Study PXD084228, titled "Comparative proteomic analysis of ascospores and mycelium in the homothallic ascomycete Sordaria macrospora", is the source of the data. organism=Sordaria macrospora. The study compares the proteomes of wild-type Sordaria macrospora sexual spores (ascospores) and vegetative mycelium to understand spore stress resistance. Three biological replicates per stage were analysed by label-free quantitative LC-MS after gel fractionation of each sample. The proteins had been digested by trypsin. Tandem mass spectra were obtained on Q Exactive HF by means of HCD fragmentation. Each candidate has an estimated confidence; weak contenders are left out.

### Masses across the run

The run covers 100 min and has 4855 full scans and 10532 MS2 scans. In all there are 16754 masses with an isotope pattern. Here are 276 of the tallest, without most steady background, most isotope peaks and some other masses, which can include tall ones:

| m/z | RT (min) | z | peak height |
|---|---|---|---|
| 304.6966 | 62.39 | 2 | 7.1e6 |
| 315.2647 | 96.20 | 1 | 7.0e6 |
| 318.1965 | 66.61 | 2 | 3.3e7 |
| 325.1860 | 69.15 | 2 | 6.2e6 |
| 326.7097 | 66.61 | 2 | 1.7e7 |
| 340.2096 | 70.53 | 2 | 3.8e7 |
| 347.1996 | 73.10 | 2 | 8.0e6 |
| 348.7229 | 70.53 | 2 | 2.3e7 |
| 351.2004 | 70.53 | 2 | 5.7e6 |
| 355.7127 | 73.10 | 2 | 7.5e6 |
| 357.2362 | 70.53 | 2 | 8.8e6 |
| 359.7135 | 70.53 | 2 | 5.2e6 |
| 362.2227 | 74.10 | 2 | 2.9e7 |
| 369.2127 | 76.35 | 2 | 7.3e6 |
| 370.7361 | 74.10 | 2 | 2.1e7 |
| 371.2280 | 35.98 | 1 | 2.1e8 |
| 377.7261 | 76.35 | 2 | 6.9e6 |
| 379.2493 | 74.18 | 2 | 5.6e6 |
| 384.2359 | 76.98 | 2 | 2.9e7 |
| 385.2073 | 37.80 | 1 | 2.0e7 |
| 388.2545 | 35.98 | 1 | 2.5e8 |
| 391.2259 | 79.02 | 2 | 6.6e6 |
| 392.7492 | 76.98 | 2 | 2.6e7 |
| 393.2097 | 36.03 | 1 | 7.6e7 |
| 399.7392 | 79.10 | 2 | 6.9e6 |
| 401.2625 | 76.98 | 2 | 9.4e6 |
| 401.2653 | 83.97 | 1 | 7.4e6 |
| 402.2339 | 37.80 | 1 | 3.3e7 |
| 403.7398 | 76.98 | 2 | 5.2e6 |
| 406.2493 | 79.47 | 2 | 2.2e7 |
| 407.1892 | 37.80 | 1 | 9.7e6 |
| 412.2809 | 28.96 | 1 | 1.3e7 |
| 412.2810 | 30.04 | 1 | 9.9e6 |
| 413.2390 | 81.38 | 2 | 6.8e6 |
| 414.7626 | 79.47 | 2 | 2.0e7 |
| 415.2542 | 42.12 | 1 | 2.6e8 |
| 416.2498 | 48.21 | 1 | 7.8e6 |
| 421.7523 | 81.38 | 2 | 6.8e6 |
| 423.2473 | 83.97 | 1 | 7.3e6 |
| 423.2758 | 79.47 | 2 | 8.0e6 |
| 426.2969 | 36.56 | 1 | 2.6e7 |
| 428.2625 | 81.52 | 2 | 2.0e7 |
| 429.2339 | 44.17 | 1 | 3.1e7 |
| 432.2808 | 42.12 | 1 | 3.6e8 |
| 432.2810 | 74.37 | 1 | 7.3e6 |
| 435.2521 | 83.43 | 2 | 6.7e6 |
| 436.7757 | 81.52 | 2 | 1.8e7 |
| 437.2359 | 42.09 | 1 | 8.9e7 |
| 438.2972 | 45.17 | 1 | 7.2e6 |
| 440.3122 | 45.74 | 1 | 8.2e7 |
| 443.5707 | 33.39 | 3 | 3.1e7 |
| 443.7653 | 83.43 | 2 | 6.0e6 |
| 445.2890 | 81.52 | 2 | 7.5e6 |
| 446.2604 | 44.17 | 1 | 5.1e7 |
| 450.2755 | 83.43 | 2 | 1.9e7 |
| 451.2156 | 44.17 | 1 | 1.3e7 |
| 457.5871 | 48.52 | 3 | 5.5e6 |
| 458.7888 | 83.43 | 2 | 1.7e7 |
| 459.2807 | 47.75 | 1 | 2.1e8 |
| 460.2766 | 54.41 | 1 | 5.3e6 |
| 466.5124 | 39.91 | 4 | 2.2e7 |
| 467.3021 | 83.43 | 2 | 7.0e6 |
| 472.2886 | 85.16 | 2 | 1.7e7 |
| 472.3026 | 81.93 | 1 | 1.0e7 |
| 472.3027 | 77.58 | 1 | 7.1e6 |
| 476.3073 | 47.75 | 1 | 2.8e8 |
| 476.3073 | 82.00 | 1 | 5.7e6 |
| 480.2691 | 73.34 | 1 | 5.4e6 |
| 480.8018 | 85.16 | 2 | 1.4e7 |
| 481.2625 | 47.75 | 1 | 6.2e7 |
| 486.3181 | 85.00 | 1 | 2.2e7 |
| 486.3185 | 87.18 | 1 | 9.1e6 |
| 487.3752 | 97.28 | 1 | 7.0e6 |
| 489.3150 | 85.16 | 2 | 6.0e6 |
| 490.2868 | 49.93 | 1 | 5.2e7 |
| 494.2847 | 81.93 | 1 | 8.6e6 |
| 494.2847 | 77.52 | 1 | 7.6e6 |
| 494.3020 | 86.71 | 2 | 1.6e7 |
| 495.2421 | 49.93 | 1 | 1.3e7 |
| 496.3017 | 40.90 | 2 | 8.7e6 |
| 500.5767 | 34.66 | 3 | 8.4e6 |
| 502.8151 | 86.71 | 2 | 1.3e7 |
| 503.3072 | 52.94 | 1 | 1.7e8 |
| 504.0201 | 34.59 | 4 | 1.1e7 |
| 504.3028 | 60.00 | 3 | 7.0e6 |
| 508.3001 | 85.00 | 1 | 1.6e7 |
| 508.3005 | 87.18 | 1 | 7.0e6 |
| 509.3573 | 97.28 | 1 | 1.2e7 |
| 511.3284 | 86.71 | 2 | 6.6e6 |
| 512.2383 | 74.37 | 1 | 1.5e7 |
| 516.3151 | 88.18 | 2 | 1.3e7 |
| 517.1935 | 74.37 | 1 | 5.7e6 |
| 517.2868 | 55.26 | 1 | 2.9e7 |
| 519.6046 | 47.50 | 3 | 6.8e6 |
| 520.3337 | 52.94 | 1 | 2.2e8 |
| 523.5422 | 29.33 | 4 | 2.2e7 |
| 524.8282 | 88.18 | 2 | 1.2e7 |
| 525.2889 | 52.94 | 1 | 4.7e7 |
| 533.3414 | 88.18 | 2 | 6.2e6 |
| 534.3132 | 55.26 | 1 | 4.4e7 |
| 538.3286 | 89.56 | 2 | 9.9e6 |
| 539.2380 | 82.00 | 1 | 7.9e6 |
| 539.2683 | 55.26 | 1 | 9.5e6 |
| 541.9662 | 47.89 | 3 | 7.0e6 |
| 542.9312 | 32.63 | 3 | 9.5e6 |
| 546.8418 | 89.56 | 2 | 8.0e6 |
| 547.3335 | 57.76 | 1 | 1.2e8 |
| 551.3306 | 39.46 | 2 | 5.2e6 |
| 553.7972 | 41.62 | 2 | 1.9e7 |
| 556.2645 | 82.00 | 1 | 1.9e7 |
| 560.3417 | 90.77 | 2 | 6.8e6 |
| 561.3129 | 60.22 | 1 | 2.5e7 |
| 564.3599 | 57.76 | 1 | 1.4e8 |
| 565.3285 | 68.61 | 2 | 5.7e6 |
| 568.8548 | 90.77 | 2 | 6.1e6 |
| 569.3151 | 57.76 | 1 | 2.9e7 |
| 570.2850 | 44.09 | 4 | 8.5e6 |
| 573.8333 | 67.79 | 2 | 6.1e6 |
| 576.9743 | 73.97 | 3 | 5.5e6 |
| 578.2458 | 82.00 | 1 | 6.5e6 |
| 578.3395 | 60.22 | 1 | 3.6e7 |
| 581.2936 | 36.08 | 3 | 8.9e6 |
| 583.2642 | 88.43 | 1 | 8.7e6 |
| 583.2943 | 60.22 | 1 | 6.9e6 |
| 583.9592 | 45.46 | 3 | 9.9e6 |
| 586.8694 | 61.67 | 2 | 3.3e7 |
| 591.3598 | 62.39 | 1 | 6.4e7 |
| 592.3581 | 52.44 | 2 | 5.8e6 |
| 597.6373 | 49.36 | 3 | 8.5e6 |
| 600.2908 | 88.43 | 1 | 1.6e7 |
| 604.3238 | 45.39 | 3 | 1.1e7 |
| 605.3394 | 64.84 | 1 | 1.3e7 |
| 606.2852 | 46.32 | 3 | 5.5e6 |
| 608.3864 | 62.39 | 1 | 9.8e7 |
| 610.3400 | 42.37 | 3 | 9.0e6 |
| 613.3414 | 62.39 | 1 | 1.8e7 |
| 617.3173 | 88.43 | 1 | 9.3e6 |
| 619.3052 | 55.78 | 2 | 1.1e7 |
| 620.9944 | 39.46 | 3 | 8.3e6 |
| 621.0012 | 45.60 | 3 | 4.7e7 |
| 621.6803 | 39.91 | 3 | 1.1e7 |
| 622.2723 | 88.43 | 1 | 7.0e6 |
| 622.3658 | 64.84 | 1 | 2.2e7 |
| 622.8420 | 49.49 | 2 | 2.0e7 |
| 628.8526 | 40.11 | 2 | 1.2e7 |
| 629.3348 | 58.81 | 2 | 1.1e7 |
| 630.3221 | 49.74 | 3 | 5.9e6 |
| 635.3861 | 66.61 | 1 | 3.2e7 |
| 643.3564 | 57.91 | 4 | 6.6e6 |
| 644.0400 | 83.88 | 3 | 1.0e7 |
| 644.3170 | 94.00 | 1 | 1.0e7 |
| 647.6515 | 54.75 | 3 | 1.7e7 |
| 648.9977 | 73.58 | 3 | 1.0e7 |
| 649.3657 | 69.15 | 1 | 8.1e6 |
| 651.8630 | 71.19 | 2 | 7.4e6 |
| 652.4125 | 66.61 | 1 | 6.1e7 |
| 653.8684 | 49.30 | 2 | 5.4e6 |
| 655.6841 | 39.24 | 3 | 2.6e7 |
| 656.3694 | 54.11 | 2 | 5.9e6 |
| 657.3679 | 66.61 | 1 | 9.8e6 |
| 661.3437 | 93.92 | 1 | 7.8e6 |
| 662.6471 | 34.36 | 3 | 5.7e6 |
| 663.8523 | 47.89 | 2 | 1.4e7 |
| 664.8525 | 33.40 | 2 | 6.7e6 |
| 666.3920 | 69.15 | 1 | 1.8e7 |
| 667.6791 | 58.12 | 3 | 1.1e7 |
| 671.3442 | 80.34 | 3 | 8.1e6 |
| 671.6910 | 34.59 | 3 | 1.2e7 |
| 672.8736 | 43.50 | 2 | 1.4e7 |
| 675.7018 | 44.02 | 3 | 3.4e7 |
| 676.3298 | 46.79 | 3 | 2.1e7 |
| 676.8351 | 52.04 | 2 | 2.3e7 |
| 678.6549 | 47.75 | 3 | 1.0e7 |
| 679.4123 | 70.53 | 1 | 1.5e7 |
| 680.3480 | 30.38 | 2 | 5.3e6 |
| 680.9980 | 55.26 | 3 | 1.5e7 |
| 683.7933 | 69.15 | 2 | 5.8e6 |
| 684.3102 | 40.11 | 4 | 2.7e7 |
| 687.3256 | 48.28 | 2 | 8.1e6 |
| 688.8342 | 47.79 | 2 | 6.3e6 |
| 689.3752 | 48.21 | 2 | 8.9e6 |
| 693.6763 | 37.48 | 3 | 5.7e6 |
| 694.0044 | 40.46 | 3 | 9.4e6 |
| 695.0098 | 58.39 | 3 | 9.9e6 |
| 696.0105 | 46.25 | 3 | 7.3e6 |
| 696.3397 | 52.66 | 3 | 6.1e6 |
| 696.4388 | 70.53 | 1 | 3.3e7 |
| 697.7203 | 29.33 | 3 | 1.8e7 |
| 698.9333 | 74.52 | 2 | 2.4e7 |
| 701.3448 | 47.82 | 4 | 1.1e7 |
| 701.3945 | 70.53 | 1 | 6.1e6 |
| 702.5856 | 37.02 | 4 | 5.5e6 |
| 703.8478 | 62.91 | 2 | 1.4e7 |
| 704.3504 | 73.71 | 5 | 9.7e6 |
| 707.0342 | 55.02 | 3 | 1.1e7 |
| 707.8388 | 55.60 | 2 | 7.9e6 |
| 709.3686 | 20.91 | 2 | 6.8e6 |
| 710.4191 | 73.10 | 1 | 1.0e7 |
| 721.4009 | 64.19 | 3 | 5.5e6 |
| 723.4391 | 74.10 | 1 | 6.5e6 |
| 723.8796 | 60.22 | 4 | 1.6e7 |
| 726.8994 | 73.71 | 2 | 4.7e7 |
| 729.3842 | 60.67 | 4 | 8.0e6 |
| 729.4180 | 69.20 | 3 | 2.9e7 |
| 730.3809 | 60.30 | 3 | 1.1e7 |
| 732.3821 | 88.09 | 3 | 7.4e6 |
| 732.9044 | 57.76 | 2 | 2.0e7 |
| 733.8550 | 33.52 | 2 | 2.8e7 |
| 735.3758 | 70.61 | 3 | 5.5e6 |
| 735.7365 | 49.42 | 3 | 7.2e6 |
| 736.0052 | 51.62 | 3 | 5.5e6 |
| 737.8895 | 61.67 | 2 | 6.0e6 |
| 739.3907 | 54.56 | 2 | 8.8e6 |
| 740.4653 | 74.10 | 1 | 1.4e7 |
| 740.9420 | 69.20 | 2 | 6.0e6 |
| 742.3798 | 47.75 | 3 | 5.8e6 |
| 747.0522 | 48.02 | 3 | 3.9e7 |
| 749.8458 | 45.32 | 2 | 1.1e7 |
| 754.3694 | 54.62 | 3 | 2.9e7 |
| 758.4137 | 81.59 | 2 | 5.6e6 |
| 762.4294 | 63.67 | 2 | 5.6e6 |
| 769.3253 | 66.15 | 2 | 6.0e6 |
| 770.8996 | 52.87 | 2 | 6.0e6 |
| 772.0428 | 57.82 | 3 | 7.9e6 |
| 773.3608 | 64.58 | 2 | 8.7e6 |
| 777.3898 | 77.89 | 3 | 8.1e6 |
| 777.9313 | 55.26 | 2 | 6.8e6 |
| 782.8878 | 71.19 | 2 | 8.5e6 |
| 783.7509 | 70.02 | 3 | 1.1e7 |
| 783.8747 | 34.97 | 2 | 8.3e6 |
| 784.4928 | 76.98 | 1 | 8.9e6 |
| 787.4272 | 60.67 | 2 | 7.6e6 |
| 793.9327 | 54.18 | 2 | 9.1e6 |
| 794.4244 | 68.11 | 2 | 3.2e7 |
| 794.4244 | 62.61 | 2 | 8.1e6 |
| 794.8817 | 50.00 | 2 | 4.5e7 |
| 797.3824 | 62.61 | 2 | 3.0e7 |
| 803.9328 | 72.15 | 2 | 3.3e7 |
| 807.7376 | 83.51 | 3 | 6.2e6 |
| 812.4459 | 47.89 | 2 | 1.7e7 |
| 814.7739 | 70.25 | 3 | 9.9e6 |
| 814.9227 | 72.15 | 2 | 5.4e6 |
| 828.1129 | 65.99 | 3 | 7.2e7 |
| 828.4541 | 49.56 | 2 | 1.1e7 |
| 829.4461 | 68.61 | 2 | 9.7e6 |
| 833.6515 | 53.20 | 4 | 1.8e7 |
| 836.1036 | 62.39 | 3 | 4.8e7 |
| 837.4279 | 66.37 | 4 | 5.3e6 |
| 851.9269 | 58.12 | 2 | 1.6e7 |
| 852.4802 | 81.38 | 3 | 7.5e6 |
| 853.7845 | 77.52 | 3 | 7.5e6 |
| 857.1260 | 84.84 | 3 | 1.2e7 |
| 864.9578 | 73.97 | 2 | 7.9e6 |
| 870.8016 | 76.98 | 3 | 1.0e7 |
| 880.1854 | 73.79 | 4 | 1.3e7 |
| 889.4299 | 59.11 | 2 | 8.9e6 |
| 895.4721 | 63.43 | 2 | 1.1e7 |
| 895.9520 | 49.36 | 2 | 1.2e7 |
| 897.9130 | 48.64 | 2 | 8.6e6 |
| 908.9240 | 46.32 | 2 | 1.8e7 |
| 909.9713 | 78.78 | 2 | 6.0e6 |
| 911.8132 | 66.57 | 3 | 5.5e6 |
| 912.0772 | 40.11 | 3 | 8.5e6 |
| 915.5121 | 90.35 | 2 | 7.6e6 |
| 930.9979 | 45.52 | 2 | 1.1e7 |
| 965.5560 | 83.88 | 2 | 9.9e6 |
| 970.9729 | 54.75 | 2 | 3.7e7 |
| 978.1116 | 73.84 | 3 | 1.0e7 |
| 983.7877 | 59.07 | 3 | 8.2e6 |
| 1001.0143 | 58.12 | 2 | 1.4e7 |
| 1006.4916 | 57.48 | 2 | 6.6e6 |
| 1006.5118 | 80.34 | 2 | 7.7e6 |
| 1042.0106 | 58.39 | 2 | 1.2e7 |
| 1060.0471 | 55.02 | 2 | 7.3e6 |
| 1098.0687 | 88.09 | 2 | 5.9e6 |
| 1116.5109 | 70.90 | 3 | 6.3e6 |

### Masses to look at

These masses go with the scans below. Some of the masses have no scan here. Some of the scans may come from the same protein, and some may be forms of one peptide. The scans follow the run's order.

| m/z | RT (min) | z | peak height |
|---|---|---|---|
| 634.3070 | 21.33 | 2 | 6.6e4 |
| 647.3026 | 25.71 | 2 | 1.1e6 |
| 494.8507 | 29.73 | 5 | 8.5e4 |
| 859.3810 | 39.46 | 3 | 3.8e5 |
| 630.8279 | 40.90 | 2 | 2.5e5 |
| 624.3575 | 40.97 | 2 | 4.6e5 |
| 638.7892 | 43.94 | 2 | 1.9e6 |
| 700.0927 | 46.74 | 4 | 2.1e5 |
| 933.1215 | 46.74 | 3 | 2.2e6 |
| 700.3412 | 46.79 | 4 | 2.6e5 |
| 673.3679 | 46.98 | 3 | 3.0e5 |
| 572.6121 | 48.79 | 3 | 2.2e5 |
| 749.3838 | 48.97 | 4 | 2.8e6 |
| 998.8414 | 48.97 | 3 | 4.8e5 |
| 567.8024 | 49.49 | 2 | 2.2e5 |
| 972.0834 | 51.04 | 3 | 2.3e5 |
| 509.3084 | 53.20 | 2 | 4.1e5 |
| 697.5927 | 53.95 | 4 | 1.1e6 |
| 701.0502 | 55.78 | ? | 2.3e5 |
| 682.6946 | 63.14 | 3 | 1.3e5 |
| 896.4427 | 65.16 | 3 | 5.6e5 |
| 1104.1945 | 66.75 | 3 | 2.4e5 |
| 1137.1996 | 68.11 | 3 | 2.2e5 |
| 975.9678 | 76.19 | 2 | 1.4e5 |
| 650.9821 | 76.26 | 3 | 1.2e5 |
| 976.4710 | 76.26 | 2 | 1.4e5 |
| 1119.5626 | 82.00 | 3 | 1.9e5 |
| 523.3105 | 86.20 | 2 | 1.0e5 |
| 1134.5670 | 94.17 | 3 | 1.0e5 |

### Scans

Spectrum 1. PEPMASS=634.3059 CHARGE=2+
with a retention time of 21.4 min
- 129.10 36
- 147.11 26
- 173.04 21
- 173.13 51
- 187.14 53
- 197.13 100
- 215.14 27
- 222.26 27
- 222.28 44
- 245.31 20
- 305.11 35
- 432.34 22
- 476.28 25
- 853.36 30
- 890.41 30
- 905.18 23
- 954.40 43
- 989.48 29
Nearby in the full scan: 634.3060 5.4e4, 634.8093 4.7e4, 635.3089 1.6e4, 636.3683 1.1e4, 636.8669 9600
Peaks accounted for: 147.11 y1+ | 476.28 y4+ | 853.36 y7+ | 954.40 y8+ | 215.14 b2+ | 129.10 y1-H2O+ | 890.41 y8-CH4SO+ | 989.48 y9-CH4SO+ | 197.13 b2-H2O+ | 187.14 a2+
Peptide call: ITVTDM(ox)DSIEK
Estimated confidence: 99%
Source protein: Ubiquitin-activating enzyme E1 1 (SMACR_01774, A0A8S9A3E3)

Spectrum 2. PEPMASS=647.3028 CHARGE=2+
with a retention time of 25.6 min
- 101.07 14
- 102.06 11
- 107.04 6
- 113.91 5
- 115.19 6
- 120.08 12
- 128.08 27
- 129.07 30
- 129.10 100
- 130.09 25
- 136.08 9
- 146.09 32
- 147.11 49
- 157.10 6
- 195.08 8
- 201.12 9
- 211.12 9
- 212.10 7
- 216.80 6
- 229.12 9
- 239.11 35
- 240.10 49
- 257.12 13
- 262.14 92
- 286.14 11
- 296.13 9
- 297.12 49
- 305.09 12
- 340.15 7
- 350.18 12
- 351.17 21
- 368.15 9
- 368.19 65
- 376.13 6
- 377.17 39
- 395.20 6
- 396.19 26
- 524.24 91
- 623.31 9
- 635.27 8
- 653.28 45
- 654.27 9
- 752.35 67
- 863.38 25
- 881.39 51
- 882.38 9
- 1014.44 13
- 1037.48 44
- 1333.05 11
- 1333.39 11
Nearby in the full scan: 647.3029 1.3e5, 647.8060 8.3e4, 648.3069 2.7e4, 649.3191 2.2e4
Peaks accounted for: 147.11 y1+ | 262.14 y2+ | 377.17 y3+ | 524.24 y4+ | 653.28 y5+ | 752.35 y6+ | 881.39 y7+ | 1037.48 y9+ | 257.12 b2+ | 129.10 y1-H2O+ | 130.09 y1-NH3+ | 635.27 y5-H2O+ | 863.38 y7-H2O+ | 239.11 b2-H2O+ | 240.10 b2-NH3+ | 296.13 b3-H2O+ | 297.12 b3-NH3+ | 395.20 b4-H2O+ | 396.19 b4-NH3+ | 623.31 b6-H2O+ | 101.07 a1+ | 157.10 internal-GV | 201.12 internal-VE-CO | 229.12 internal-VE | 286.14 internal-GVE | 102.06 imm. E | 120.08 imm. F
Peptide call: QQGVEVEFDDK
Estimated confidence: 99%
Source protein: Ubiquitin-activating enzyme E1 1 (SMACR_01774, A0A8S9A3E3)

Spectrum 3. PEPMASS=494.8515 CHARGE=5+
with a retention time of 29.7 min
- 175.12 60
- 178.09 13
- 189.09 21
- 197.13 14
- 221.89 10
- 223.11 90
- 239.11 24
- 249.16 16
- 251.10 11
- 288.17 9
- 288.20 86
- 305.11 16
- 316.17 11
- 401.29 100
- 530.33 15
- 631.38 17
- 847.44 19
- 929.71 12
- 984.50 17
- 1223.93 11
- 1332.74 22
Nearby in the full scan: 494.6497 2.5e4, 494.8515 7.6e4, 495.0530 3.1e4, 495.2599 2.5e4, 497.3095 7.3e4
Peaks accounted for: 175.12 y1+ | 288.20 y2+ | 401.29 y3+ | 530.33 y4+ | 631.38 y5+ | 847.44 y7+ | 984.50 y8+ | 189.09 b2+ | 197.13 internal-PV | 223.11 internal-SY-CO | 239.11 internal-TH | 251.10 internal-SY
Peptide call: TSSYLTHPVFNTHHSETELLR with an M+1 precursor
Estimated confidence: 85%
Source protein: Glycine cleavage system P protein (SMACR_05995, A0A8S8ZUT7)

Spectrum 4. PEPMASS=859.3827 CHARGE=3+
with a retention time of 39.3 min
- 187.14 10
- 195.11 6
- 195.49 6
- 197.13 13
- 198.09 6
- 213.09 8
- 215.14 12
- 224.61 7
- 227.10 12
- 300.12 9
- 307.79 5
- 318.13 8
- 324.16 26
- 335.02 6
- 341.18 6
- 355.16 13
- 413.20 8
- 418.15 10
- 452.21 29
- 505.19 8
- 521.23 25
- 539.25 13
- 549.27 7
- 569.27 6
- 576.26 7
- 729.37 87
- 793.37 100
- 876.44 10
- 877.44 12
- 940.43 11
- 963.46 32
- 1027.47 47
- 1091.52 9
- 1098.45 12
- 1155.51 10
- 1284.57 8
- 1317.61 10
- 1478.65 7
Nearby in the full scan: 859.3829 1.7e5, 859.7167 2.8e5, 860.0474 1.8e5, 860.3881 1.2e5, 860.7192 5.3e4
Peaks accounted for: 549.27 y4+ | 793.37 y6+ | 940.43 y7+ | 1027.47 y8+ | 1155.51 y9+ | 1284.57 y10+ | 1478.65 y12+ | 215.14 b2+ | 1098.45 b10+ | 729.37 y6-CH4SO+ | 876.44 y7-CH4SO+ | 963.46 y8-CH4SO+ | 1091.52 y9-CH4SO+ | 569.27 y9-H2O++ | 1317.61 y11-CH4SO+ | 197.13 b2-H2O+ | 413.20 b4-H2O+ | 576.26 b5-H2O+ | 187.14 a2+ | 195.11 internal-PP | 213.09 internal-DP | 227.10 internal-PE | 300.12 internal-TES-H2O | 318.13 internal-TES | 324.16 internal-PPE | 355.16 internal-PEQ | 418.15 internal-SSQD | 452.21 internal-PPEQ | 539.25 internal-PPEQS
Peptide call: LTESYSSSQDPPEQSFPM(ox)C(cam)TLR
Estimated confidence: 90%
Source protein: Ubiquitin-activating enzyme E1 1 (SMACR_01774, A0A8S9A3E3)

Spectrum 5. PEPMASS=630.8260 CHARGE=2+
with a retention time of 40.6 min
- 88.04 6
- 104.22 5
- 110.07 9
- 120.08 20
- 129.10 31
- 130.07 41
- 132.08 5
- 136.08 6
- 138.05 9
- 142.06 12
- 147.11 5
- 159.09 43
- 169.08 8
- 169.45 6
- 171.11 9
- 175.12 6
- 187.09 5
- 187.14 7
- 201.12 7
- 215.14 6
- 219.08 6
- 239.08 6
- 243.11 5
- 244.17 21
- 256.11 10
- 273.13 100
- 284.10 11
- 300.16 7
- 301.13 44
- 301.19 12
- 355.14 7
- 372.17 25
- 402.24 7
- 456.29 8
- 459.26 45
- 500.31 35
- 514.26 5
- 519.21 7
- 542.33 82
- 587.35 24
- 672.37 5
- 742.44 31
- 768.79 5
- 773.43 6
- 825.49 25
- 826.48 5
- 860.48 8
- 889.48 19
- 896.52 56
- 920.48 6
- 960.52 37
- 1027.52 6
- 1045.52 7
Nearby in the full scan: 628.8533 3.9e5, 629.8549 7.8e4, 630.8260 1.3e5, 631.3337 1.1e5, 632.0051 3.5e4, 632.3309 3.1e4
Peaks accounted for: 147.11 y1+ | 244.17 y2+ | 301.19 y3+ | 402.24 y4+ | 459.26 y5+ | 742.44 y8+ | 889.48 y9+ | 960.52 y10+ | 301.13 b2+ | 372.17 b3+ | 519.21 b4+ | 129.10 y1-H2O+ | 825.49 y9-CH4SO+ | 896.52 y10-CH4SO+ | 284.10 b2-NH3+ | 355.14 b3-NH3+ | 273.13 a2+ | 171.11 internal-IG | 219.08 internal-AM(ox) | 159.09 imm. W
Peptide call: NWAM(ox)IGLGTGPK
Estimated confidence: 99%
Source protein: Ubiquitin-activating enzyme E1 1 (SMACR_01774, A0A8S9A3E3)

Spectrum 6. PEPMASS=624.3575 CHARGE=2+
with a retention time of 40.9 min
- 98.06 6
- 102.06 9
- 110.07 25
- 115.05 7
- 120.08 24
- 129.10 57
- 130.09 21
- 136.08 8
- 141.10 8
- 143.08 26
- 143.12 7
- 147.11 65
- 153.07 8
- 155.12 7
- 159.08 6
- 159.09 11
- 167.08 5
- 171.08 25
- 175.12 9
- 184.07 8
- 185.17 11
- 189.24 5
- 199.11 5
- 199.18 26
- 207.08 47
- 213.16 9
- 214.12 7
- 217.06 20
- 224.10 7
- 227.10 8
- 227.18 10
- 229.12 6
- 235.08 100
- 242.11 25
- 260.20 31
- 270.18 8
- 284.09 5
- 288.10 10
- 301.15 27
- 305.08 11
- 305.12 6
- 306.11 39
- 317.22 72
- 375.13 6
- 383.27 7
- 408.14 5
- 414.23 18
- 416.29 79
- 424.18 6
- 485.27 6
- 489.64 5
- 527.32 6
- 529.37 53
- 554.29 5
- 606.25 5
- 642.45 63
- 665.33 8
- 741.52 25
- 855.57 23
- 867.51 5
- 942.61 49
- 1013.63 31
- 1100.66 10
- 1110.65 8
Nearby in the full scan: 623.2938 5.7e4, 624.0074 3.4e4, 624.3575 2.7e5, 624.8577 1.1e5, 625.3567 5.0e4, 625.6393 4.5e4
Peaks accounted for: 147.11 y1+ | 260.20 y2+ | 317.22 y3+ | 416.29 y4+ | 529.37 y5+ | 642.45 y6+ | 741.52 y7+ | 855.57 y8+ | 942.61 y9+ | 1013.63 y10+ | 1100.66 y11+ | 235.08 b2+ | 306.11 b3+ | 129.10 y1-H2O+ | 130.09 y1-NH3+ | 171.08 b2-CH4SO+ | 217.06 b2-H2O+ | 242.11 b3-CH4SO+ | 288.10 b3-H2O+ | 375.13 b4-H2O+ | 207.08 a2+ | 159.08 internal-SA | 185.17 internal-VL-CO | 199.18 internal-LI-CO | 213.16 internal-VL | 214.12 internal-NV | 227.18 internal-LI | 270.18 internal-IVG | 301.15 internal-SNV | 383.27 internal-LIVG | 414.23 internal-SNVL
Peptide call: M(ox)SASNVLIVGLK
Estimated confidence: 99%
Source protein: Ubiquitin-activating enzyme E1 1 (SMACR_01774, A0A8S9A3E3)

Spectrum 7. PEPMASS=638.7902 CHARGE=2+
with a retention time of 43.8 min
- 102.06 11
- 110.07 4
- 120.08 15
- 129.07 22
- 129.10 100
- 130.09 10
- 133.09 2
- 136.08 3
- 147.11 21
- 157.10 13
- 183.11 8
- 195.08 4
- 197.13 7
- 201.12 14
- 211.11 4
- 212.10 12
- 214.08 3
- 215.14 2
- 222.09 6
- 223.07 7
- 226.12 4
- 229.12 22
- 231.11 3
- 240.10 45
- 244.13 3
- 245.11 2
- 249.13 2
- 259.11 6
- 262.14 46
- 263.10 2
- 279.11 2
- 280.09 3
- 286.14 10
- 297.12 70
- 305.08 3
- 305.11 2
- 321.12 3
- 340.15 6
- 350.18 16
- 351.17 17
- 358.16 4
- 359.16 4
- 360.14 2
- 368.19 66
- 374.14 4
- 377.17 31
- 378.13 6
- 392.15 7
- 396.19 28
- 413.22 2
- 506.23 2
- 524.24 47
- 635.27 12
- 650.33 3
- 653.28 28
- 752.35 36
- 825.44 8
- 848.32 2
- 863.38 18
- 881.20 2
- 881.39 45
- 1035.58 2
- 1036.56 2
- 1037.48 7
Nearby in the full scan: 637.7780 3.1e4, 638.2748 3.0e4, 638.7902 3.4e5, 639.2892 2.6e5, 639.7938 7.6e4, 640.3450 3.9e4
Compared with scan 2, this peptide measures about 17.03 Da lighter. Recurring here: that scan's y1+, y2+, y3+, y4+, y5+, y6+, y7+ and y9+. Moved by the same mass: scan 2's b2+ to 240.10.
Peaks accounted for: 147.11 y1+ | 262.14 y2+ | 377.17 y3+ | 524.24 y4+ | 653.28 y5+ | 752.35 y6+ | 881.39 y7+ | 1037.48 y9+ | 240.10 b2+ | 297.12 b3+ | 396.19 b4+ | 129.10 y1-H2O+ | 130.09 y1-NH3+ | 244.13 y2-H2O+ | 245.11 y2-NH3+ | 359.16 y3-H2O+ | 360.14 y3-NH3+ | 506.23 y4-H2O+ | 635.27 y5-H2O+ | 863.38 y7-H2O+ | 222.09 b2-H2O+ | 223.07 b2-NH3+ | 279.11 b3-H2O+ | 280.09 b3-NH3+ | 212.10 a2+ | 368.19 a4+ | 157.10 internal-GV | 201.12 internal-VE-CO | 211.11 internal-VE-H2O | 229.12 internal-VE | 263.10 internal-FD | 286.14 internal-GVE | 340.15 internal-EVE-H2O | 358.16 internal-EVE | 374.14 internal-EFD-H2O | 378.13 internal-FDD | 392.15 internal-EFD | 102.06 imm. E | 120.08 imm. F
Peptide call: (pyro)-QQGVEVEFDDK
Estimated confidence: 99%
Source protein: Ubiquitin-activating enzyme E1 1 (SMACR_01774, A0A8S9A3E3)

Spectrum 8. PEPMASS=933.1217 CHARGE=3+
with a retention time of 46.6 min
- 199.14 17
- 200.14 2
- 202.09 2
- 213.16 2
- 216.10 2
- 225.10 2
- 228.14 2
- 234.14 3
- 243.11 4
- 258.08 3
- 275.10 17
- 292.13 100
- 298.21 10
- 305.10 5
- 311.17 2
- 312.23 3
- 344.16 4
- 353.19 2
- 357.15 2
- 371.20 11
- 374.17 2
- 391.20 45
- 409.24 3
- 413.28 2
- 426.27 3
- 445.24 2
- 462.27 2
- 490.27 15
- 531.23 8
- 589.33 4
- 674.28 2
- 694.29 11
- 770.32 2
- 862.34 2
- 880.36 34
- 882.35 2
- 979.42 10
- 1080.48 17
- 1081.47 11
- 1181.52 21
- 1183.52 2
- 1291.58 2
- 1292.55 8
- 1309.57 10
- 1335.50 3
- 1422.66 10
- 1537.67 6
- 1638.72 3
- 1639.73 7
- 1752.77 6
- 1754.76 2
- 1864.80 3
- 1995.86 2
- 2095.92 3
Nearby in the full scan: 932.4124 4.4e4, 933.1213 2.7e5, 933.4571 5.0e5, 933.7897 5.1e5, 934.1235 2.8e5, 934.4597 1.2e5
Peaks accounted for: 234.14 y2+ | 371.20 y3+ | 531.23 y4+ | 694.29 y5+ | 880.36 y7+ | 979.42 y8+ | 1080.48 y9+ | 1181.52 y10+ | 1309.57 y11+ | 1422.66 y12+ | 1537.67 y13+ | 1638.72 y14+ | 1752.77 y15+ | 2095.92 y18+ | 292.13 b2+ | 391.20 b3+ | 490.27 b4+ | 589.33 b5+ | 353.19 y3-H2O+ | 862.34 y7-H2O+ | 1291.58 y11-H2O+ | 1292.55 y11-NH3+ | 275.10 b2-NH3+ | 374.17 b3-NH3+ | 462.27 a4+ | 199.14 internal-VV | 213.16 internal-VL | 225.10 internal-HS | 243.11 internal-NQ | 298.21 internal-VVV | 312.23 internal-VVL | 344.16 internal-TNQ | 357.15 internal-NQN | 426.27 internal-QVVV
Peptide call: YQVVVLTNQNTDLQTTVGEYC(cam)HSK
Estimated confidence: 99%
Source protein: Ubiquitin-activating enzyme E1 1 (SMACR_01774, A0A8S9A3E3)

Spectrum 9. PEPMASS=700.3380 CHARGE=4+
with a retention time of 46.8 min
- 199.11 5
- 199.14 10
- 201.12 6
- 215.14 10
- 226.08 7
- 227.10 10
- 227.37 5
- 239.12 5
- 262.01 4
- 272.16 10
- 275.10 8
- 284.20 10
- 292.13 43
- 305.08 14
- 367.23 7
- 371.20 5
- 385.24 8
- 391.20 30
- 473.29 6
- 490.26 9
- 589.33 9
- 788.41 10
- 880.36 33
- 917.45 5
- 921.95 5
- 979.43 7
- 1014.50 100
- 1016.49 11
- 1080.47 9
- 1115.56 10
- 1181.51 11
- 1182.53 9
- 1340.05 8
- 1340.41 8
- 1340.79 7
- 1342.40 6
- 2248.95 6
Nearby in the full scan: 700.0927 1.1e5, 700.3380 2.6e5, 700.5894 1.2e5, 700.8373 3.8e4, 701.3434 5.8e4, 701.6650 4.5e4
Peaks accounted for: 371.20 y3+ | 880.36 y7+ | 979.43 y8+ | 1080.47 y9+ | 1181.51 y10+ | 292.13 b2+ | 391.20 b3+ | 490.26 b4+ | 589.33 b5+ | 275.10 b2-NH3+
Peptide call: YQVVVLTN(deam)QNTDLQTTVGEYC(cam)HSK
Estimated confidence: 35%
Other possibilities: YQVVVLTNQN(deam)TDLQTTVGEYC(cam)HSK - 30%; YQVVVLTNQ(deam)NTDLQTTVGEYC(cam)HSK - 10%; YQVVVLTNQNTDLQ(deam)TTVGEYC(cam)HSK - 5%
Source protein: Ubiquitin-activating enzyme E1 1 (SMACR_01774, A0A8S9A3E3), if the peptide is right

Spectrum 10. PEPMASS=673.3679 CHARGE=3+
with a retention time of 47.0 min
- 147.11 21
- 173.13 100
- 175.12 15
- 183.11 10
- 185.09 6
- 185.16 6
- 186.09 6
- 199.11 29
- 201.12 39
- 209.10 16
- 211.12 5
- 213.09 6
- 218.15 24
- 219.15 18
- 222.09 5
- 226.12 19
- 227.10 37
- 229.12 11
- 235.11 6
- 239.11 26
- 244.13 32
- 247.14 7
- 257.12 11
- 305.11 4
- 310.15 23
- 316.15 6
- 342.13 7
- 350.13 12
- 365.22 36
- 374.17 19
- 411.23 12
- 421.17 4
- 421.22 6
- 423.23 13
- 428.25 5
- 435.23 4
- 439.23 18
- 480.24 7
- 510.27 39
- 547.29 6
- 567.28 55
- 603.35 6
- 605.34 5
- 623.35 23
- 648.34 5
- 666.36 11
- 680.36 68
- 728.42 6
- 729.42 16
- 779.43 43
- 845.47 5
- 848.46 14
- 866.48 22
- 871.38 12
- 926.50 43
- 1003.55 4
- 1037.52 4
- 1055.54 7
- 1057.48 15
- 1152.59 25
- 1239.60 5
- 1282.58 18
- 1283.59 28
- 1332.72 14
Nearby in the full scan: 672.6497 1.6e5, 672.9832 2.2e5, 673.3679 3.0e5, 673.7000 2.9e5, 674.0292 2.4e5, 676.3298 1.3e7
Peaks accounted for: 147.11 y1+ | 218.15 y2+ | 365.22 y3+ | 183.11 y3++ | 480.24 y4+ | 567.28 y5+ | 680.36 y6+ | 779.43 y7+ | 926.50 y8+ | 1055.54 y9+ | 1152.59 y10+ | 201.12 b2+ | 439.23 b4+ | 510.27 b5+ | 623.35 b6+ | 866.48 b8+ | 421.22 b4-H2O+ | 605.34 b6-H2O+ | 848.46 b8-H2O+ | 173.13 a2+ | 411.23 a4+ | 185.09 internal-DP-CO | 199.11 internal-PE-CO | 209.10 internal-HA | 211.12 internal-TH-CO | 213.09 internal-DP | 219.15 internal-FV-CO | 227.10 internal-PE | 239.11 internal-TH | 244.13 internal-KD | 247.14 internal-FV | 310.15 internal-THA | 316.15 internal-ISD | 342.13 internal-DPE | 350.13 internal-SDF | 374.17 internal-PEF | 423.23 internal-ITHA | 428.25 internal-ALKD
Peptide call: SITHALKDPEFVISDFAK
Estimated confidence: 90%
Source protein: Ubiquitin-activating enzyme E1 1 (SMACR_01774, A0A8S9A3E3)

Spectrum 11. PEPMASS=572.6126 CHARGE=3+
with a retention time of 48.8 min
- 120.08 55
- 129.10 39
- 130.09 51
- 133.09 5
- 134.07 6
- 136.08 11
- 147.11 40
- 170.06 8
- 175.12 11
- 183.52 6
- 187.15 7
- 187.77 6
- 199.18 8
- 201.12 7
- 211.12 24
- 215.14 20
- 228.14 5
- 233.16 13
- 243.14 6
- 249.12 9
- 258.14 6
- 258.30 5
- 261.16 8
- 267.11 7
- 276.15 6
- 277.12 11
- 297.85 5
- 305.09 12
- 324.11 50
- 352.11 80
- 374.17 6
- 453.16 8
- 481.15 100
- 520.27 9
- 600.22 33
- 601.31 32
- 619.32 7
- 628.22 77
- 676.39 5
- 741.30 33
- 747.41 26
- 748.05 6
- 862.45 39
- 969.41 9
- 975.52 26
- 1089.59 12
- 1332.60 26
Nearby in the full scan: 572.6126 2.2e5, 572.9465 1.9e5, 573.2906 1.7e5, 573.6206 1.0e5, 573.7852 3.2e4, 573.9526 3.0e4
Peaks accounted for: 147.11 y1+ | 276.15 y2+ | 520.27 y4+ | 747.41 y6+ | 862.45 y7+ | 975.52 y8+ | 352.11 b3+ | 481.15 b4+ | 628.22 b5+ | 741.30 b6+ | 969.41 b8+ | 129.10 y1-H2O+ | 130.09 y1-NH3+ | 258.14 y2-H2O+ | 324.11 a3+ | 453.16 a4+ | 600.22 a5+ | 228.14 internal-AR | 233.16 internal-FI-CO | 249.12 internal-EF-CO | 261.16 internal-FI | 267.11 internal-HE | 277.12 internal-EF | 374.17 internal-PFE | 120.08 imm. F
Peptide call: C(pyrocam)AHEFIIDARPFEK
Estimated confidence: 70%
Source protein: Glycine cleavage system P protein (SMACR_05995, A0A8S8ZUT7), if the peptide is right

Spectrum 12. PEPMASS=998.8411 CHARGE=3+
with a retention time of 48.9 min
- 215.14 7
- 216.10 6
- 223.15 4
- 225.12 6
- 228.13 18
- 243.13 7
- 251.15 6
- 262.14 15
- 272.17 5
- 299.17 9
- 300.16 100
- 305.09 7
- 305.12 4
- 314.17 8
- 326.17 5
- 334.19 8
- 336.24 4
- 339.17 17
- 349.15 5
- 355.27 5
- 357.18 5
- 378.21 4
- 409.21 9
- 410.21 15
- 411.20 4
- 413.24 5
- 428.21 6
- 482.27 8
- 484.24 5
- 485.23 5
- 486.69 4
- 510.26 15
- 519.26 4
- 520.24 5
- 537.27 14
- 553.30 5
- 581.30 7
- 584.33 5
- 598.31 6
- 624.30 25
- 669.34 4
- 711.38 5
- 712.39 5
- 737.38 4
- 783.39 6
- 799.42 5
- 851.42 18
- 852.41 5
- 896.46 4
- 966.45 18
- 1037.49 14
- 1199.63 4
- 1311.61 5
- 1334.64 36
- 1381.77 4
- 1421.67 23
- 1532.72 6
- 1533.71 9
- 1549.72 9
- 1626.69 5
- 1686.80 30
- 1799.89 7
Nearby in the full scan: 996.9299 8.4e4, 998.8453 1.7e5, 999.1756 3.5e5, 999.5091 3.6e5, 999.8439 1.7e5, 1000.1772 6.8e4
Peaks accounted for: 262.14 y2+ | 409.21 y3+ | 537.27 y4+ | 624.30 y5+ | 737.38 y6+ | 851.42 y7+ | 966.45 y8+ | 1037.49 y9+ | 1334.64 y12+ | 1421.67 y13+ | 1549.72 y14+ | 1686.80 y15+ | 1799.89 y16+ | 300.16 b3+ | 413.24 b4+ | 598.31 b11++ | 519.26 y4-H2O+ | 520.24 y4-NH3+ | 1532.72 y14-NH3+ | 510.26 b5-NH3+ | 581.30 b6-NH3+ | 272.17 a3+ | 216.10 internal-QS | 223.15 internal-HI-CO | 225.12 internal-EL-H2O | 228.13 internal-LN | 243.13 internal-EL | 251.15 internal-HI | 299.17 internal-LNA | 314.17 internal-AEL | 339.17 internal-ELN-H2O | 349.15 internal-NAY | 357.18 internal-ELN | 428.21 internal-AELN | 484.24 internal-PSLAD | 584.33 internal-PVHIH | 712.39 internal-PVHIHQ
Peptide call: VAELNAYTPVHIHQSPSLADNLSQFDK
Estimated confidence: 99%
Source protein: Ubiquitin-activating enzyme E1 1 (SMACR_01774, A0A8S9A3E3)

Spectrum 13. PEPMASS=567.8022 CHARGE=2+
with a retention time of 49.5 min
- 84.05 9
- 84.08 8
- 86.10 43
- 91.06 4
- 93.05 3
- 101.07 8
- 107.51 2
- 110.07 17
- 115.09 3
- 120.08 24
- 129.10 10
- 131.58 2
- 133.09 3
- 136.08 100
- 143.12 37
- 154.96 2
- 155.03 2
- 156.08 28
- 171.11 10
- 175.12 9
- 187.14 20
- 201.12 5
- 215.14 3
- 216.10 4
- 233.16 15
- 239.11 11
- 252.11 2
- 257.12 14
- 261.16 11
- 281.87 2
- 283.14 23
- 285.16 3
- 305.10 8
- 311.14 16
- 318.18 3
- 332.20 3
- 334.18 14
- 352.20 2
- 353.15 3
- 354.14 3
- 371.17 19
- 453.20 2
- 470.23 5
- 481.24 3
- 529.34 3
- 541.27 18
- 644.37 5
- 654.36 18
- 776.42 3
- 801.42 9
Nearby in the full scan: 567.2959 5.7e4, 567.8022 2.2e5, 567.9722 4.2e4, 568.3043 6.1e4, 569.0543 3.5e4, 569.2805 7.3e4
Peaks accounted for: 156.08 y1+ | 257.12 y2+ | 371.17 y3+ | 470.23 y4+ | 541.27 y5+ | 654.36 y6+ | 801.42 y7+ | 171.11 b2+ | 334.18 b3+ | 481.24 b4+ | 239.11 y2-H2O+ | 353.15 y3-H2O+ | 354.14 y3-NH3+ | 143.12 a2+ | 216.10 internal-NT | 233.16 internal-FI-CO | 261.16 internal-FI | 283.14 internal-YF-CO | 285.16 internal-AVN | 311.14 internal-YF | 332.20 internal-FIA | 86.10 imm. L/I | 110.07 imm. H | 120.08 imm. F | 136.08 imm. Y
Peptide call: GIYFIAVNTH
Estimated confidence: 99%
Source protein: Ubiquitin-activating enzyme E1 1 (SMACR_01774, A0A8S9A3E3)

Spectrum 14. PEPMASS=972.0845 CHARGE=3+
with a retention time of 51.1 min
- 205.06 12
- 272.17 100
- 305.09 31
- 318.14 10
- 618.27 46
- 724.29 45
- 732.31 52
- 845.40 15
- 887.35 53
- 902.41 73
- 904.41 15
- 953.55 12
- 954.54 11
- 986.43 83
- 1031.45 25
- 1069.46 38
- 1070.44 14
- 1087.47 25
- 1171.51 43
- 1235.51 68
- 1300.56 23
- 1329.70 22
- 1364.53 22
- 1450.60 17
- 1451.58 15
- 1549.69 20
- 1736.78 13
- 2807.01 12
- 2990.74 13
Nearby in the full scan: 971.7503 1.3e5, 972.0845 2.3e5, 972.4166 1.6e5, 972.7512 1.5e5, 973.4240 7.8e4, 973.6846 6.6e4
Peaks accounted for: 272.17 y2+ | 618.27 y5+ | 732.31 y6+ | 845.40 y7+ | 902.41 y8+ | 1031.45 y9+ | 1235.51 y11+ | 1364.53 y12+ | 724.29 b7+ | 887.35 b8+ | 986.43 b9+ | 1087.47 b10+ | 1450.60 b13+ | 1549.69 b14+ | 1171.51 y11-CH4SO+ | 1300.56 y12-CH4SO+ | 1069.46 b10-H2O+ | 205.06 internal-GM(ox)
Peptide call: HGLEDGDYVTFSEVEGM(ox)EGLNGC(cam)EPR with an M+1 precursor
Estimated confidence: 99%
Source protein: Ubiquitin-activating enzyme E1 1 (SMACR_01774, A0A8S9A3E3)

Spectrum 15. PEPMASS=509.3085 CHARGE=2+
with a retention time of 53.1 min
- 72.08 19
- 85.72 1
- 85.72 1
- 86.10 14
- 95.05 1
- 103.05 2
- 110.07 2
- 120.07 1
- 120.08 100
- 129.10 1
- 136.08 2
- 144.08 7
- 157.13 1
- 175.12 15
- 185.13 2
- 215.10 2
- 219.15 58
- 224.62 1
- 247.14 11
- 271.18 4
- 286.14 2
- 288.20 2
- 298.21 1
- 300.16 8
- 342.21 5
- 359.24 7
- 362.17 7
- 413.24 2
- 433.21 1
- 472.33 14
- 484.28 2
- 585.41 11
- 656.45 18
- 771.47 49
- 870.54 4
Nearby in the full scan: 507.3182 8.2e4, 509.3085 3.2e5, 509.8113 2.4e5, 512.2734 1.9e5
Peaks accounted for: 175.12 y1+ | 288.20 y2+ | 359.24 y3+ | 472.33 y4+ | 585.41 y5+ | 656.45 y6+ | 771.47 y7+ | 870.54 y8+ | 247.14 b2+ | 362.17 b3+ | 433.21 b4+ | 271.18 y2-NH3+ | 342.21 y3-NH3+ | 219.15 a2+ | 157.13 internal-AL-CO | 185.13 internal-AL | 215.10 internal-VD | 286.14 internal-VDA | 298.21 internal-ALI | 300.16 internal-DAL | 413.24 internal-DALI | 72.08 imm. V | 86.10 imm. L/I | 120.08 imm. F
Peptide call: FVDALIAIR
Estimated confidence: 99%
Source protein: Glycine cleavage system P protein (SMACR_05995, A0A8S8ZUT7)

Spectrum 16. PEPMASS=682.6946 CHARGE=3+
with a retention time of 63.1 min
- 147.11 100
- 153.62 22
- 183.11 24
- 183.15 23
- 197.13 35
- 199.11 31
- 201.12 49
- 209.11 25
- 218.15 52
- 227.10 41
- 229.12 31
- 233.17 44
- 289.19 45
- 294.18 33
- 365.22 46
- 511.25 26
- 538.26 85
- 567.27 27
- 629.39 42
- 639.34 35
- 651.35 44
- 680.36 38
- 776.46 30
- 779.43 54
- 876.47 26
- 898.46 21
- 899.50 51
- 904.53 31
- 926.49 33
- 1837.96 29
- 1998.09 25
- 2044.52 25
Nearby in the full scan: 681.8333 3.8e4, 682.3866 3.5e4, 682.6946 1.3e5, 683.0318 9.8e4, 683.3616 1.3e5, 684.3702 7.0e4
Against scan 10, this peptide measures about 27.98 Da heavier. Recurring here: scan 10's y1+, y2+, y3+, y3++, y5+, y6+ and y8+. Moved by the same mass: scan 10's b5+ to 538.26, b6+ to 651.35.
Peaks accounted for: 147.11 y1+ | 218.15 y2+ | 365.22 y3+ | 183.11 y3++ | 567.27 y5+ | 680.36 y6+ | 926.49 y8+ | 229.12 b2+ | 538.26 b5+ | 651.35 b6+ | 779.43 b7+ | 876.47 b8-H2O+ | 201.12 a2+ | 199.11 internal-PE-CO | 209.11 internal-HA | 227.10 internal-PE
Peptide call: (fo)-SITHALKDPEFVISDFAK
Estimated confidence: 75%
Other possibilities: S(fo)ITHALKDPEFVISDFAK - 10%
The fragments leave the site open.
Source protein: Ubiquitin-activating enzyme E1 1 (SMACR_01774, A0A8S9A3E3)

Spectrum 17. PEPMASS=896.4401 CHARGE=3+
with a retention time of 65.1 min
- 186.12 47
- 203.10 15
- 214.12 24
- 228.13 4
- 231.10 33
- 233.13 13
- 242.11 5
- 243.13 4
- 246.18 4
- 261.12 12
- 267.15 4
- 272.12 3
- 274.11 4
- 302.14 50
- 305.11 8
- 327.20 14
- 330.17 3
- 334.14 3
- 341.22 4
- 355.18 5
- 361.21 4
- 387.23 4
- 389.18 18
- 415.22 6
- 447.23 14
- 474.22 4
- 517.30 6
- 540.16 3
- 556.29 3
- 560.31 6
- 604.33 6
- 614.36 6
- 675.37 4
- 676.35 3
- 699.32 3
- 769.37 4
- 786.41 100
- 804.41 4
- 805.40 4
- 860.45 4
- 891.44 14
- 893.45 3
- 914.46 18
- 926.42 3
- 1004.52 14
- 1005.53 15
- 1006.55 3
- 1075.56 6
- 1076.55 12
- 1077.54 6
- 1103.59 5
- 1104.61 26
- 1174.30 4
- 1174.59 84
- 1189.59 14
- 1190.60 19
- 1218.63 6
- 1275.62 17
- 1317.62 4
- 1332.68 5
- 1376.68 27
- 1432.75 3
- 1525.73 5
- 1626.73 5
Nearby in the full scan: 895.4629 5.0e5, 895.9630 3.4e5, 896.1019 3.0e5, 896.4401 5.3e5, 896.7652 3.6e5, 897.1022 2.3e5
Peaks accounted for: 447.23 y4+ | 560.31 y5+ | 786.41 y7+ | 1077.54 y9+ | 1174.59 y10+ | 1525.73 y13+ | 214.12 b2+ | 327.20 b3+ | 186.12 a2+ | 233.13 internal-PY-CO | 243.13 internal-LE | 261.12 internal-PY | 355.18 internal-PAW | 389.18 internal-PYQ
Peptide call: NVLESPAWYTSYTPYQPEISQGR with an M+1 precursor
Estimated confidence: 90%
Source protein: Glycine cleavage system P protein (SMACR_05995, A0A8S8ZUT7)

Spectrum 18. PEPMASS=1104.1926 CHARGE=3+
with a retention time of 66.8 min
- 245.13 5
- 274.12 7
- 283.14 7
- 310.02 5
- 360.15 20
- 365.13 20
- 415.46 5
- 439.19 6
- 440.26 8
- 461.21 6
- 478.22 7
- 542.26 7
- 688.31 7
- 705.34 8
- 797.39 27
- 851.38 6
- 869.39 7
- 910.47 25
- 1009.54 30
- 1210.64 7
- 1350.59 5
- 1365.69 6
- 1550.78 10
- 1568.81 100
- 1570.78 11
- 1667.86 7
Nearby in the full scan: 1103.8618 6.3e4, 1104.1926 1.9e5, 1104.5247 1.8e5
Peaks accounted for: 440.26 y4+ | 797.39 y7+ | 910.47 y8+ | 1009.54 y9+ | 1667.86 y15+ | 365.13 b3+ | 705.34 b6+ | 1550.78 y14-H2O+ | 688.31 b6-NH3+ | 851.38 b7-NH3+ | 245.13 internal-PF | 283.14 internal-PNA | 360.15 internal-PFD
Peptide call: FC(cam)GLNLYSPNASC(cam)SAVPFDTVVINQDHVGK with an M+1 precursor
Estimated confidence: 45%
Other possibilities: FC(cam)GLNLYSPN(deam)ASC(cam)SAVPFDTVVINQDHVGK - 35%; FC(cam)GLN(deam)LYSPNASC(cam)SAVPFDTVVINQDHVGK - 5%
Either deamidation, or the instrument picked a heavier isotope.
Source protein: Glycine cleavage system P protein (SMACR_05995, A0A8S8ZUT7)

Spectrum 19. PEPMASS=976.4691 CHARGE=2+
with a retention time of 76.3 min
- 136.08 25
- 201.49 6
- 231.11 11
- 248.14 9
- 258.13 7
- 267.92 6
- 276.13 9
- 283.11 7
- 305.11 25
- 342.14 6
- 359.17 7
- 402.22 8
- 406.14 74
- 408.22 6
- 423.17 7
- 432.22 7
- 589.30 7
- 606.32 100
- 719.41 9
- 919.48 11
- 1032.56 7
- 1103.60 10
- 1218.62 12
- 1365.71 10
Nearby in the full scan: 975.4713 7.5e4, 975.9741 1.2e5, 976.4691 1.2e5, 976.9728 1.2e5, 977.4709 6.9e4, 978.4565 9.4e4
Peaks accounted for: 408.22 y3+ | 606.32 y5+ | 719.41 y6+ | 919.48 y8+ | 1032.56 y9+ | 1103.60 y10+ | 1218.62 y11+ | 1365.71 y12+ | 276.13 b2+ | 423.17 b3+ | 589.30 y5-NH3+ | 258.13 b2-H2O+ | 359.17 b3-CH4SO+ | 406.14 b3-NH3+ | 248.14 a2+ | 136.08 imm. Y
Peptide call: QFM(ox)YFDALEALPTNFK with an M+1 precursor
Estimated confidence: 99%
Source protein: Ubiquitin-activating enzyme E1 1 (SMACR_01774, A0A8S9A3E3)

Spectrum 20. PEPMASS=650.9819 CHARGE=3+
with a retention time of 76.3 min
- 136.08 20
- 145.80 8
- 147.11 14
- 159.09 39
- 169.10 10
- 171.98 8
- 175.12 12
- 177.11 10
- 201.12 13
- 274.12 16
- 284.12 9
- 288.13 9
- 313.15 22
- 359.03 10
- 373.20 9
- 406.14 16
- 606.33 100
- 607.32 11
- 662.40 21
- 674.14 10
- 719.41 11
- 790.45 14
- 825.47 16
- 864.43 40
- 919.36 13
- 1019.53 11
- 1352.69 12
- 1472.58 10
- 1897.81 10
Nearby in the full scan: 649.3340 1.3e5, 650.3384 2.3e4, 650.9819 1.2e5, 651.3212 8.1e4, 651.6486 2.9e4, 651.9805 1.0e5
Peaks accounted for: 147.11 y1+ | 606.33 y5+ | 719.41 y6+ | 790.45 y7+ | 919.36 b7+ | 406.14 b3-NH3+ | 313.15 internal-PTN | 136.08 imm. Y
Peptide call: QFM(ox)YFDALEALPTNFK
Estimated confidence: 90%
Source protein: Ubiquitin-activating enzyme E1 1 (SMACR_01774, A0A8S9A3E3)

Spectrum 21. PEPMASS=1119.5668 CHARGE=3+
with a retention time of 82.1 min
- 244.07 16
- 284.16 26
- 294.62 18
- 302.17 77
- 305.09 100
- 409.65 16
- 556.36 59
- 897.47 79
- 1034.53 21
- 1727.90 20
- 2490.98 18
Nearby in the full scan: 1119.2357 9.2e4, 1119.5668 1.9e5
Peaks accounted for: 556.36 y5+ | 897.47 y8+ | 1034.53 y9+ | 1727.90 y15+ | 302.17 b3+ | 284.16 b3-H2O+
Peptide call: SLTLFDPEPAAWADLSAQFFLHPEDVGKPR with an M+2 precursor
Estimated confidence: 60%
Source protein: Ubiquitin-activating enzyme E1 1 (SMACR_01774, A0A8S9A3E3), if the peptide is right

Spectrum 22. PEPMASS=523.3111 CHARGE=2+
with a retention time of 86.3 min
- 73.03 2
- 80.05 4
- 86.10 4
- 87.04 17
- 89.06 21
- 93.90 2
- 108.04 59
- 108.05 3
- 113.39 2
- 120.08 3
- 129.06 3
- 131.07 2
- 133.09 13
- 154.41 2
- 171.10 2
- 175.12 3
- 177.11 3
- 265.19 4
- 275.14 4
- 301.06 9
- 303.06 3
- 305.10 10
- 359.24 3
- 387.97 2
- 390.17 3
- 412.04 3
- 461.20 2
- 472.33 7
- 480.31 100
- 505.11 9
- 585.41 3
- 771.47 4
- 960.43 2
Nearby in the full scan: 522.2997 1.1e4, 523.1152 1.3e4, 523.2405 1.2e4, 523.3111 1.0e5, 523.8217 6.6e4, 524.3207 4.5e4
Peaks accounted for: 175.12 y1+ | 359.24 y3+ | 472.33 y4+ | 585.41 y5+ | 771.47 y7+ | 275.14 b2+ | 390.17 b3+ | 461.20 b4+ | 86.10 imm. L/I | 120.08 imm. F
Peptide call: (fo)-FVDALIAIR
Estimated confidence: 40%
Source protein: Glycine cleavage system P protein (SMACR_05995, A0A8S8ZUT7), if the peptide is right

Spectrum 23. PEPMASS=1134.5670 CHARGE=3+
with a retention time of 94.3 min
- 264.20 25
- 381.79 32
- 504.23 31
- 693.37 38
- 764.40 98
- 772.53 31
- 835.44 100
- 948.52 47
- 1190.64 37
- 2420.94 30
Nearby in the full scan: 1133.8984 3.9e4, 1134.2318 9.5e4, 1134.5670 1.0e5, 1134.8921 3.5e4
Peaks accounted for: 693.37 y6+ | 764.40 y7+ | 835.44 y8+ | 948.52 y9+
Peptide call: FISTDSAGISVDETTTENDLIELIAAFQATAR with an M+2 precursor
Estimated confidence: 45%
Other possibilities: FISTDSAGISVDETTTEN(deam)DLIELIAAFQATAR with an M+1 precursor - 15%
Either deamidation, or the instrument picked a heavier isotope.
Source protein: Glycine cleavage system P protein (SMACR_05995, A0A8S8ZUT7), if the peptide is right

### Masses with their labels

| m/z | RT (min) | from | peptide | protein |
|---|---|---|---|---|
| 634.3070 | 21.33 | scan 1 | ITVTDM(ox)DSIEK | Ubiquitin-activating enzyme E1 1 (A0A8S9A3E3) |
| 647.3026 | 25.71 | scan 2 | QQGVEVEFDDK | Ubiquitin-activating enzyme E1 1 (A0A8S9A3E3) |
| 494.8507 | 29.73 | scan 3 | TSSYLTHPVFNTHHSETELLR with an M+1 precursor | Glycine cleavage system P protein (A0A8S8ZUT7) |
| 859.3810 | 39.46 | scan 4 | LTESYSSSQDPPEQSFPM(ox)C(cam)TLR | Ubiquitin-activating enzyme E1 1 (A0A8S9A3E3) |
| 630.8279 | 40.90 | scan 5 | NWAM(ox)IGLGTGPK | Ubiquitin-activating enzyme E1 1 (A0A8S9A3E3) |
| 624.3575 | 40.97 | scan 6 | M(ox)SASNVLIVGLK | Ubiquitin-activating enzyme E1 1 (A0A8S9A3E3) |
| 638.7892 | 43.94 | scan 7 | (pyro)-QQGVEVEFDDK | Ubiquitin-activating enzyme E1 1 (A0A8S9A3E3) |
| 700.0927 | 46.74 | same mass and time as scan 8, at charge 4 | YQVVVLTNQNTDLQTTVGEYC(cam)HSK | Ubiquitin-activating enzyme E1 1 (A0A8S9A3E3) |
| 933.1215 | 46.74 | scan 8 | YQVVVLTNQNTDLQTTVGEYC(cam)HSK | Ubiquitin-activating enzyme E1 1 (A0A8S9A3E3) |
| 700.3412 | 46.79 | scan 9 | YQVVVLTN(deam)QNTDLQTTVGEYC(cam)HSK (only a guess) | Ubiquitin-activating enzyme E1 1 (A0A8S9A3E3), if the peptide is right |
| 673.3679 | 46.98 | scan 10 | SITHALKDPEFVISDFAK | Ubiquitin-activating enzyme E1 1 (A0A8S9A3E3) |
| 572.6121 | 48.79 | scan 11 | C(pyrocam)AHEFIIDARPFEK (uncertain) | Glycine cleavage system P protein (A0A8S8ZUT7), if the peptide is right |
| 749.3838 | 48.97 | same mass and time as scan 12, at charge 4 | VAELNAYTPVHIHQSPSLADNLSQFDK | Ubiquitin-activating enzyme E1 1 (A0A8S9A3E3) |
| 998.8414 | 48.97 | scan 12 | VAELNAYTPVHIHQSPSLADNLSQFDK | Ubiquitin-activating enzyme E1 1 (A0A8S9A3E3) |
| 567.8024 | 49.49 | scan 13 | GIYFIAVNTH | Ubiquitin-activating enzyme E1 1 (A0A8S9A3E3) |
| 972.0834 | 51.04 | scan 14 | HGLEDGDYVTFSEVEGM(ox)EGLNGC(cam)EPR with an M+1 precursor | Ubiquitin-activating enzyme E1 1 (A0A8S9A3E3) |
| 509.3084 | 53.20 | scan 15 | FVDALIAIR | Glycine cleavage system P protein (A0A8S8ZUT7) |
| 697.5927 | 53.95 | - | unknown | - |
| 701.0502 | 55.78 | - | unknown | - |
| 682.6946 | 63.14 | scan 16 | (fo)-SITHALKDPEFVISDFAK (site uncertain) | Ubiquitin-activating enzyme E1 1 (A0A8S9A3E3) |
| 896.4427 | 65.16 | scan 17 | NVLESPAWYTSYTPYQPEISQGR with an M+1 precursor | Glycine cleavage system P protein (A0A8S8ZUT7) |
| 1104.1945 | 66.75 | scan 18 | FC(cam)GLNLYSPNASC(cam)SAVPFDTVVINQDHVGK with an M+1 precursor (uncertain) | Glycine cleavage system P protein (A0A8S8ZUT7) |
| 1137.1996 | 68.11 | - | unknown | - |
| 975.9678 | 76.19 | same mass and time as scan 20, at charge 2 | QFM(ox)YFDALEALPTNFK | Ubiquitin-activating enzyme E1 1 (A0A8S9A3E3) |
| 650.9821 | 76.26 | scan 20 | QFM(ox)YFDALEALPTNFK | Ubiquitin-activating enzyme E1 1 (A0A8S9A3E3) |
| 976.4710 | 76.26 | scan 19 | QFM(ox)YFDALEALPTNFK with an M+1 precursor | Ubiquitin-activating enzyme E1 1 (A0A8S9A3E3) |
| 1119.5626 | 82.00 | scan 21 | SLTLFDPEPAAWADLSAQFFLHPEDVGKPR with an M+2 precursor (uncertain) | Ubiquitin-activating enzyme E1 1 (A0A8S9A3E3), if the peptide is right |
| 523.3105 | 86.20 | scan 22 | (fo)-FVDALIAIR (only a guess) | Glycine cleavage system P protein (A0A8S8ZUT7), if the peptide is right |
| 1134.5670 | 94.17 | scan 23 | FISTDSAGISVDETTTENDLIELIAAFQATAR with an M+2 precursor (only a guess) | Glycine cleavage system P protein (A0A8S8ZUT7), if the peptide is right |

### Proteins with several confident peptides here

- Scans 1, 2, 4, 5, 6, 7, 8, 10, 12, 13, 14, 16, 19 and 20: 11 peptides of Ubiquitin-activating enzyme E1 1 (SMACR_01774, A0A8S9A3E3). These scans cover residues 48-59, 113-173, 219-244, 284-301, 347-357, 398-413, 461-472, 475-485 and 591-612 of its 1035 residues. Scans 9 and 21 may belong here too.
- Scans 3, 15, 17 and 18: 4 peptides of Glycine cleavage system P protein (SMACR_05995, A0A8S8ZUT7). These scans cover residues 185-207, 446-475, 567-587 and 966-974 of its 1071 residues. Scans 11, 22 and 23 may belong here too.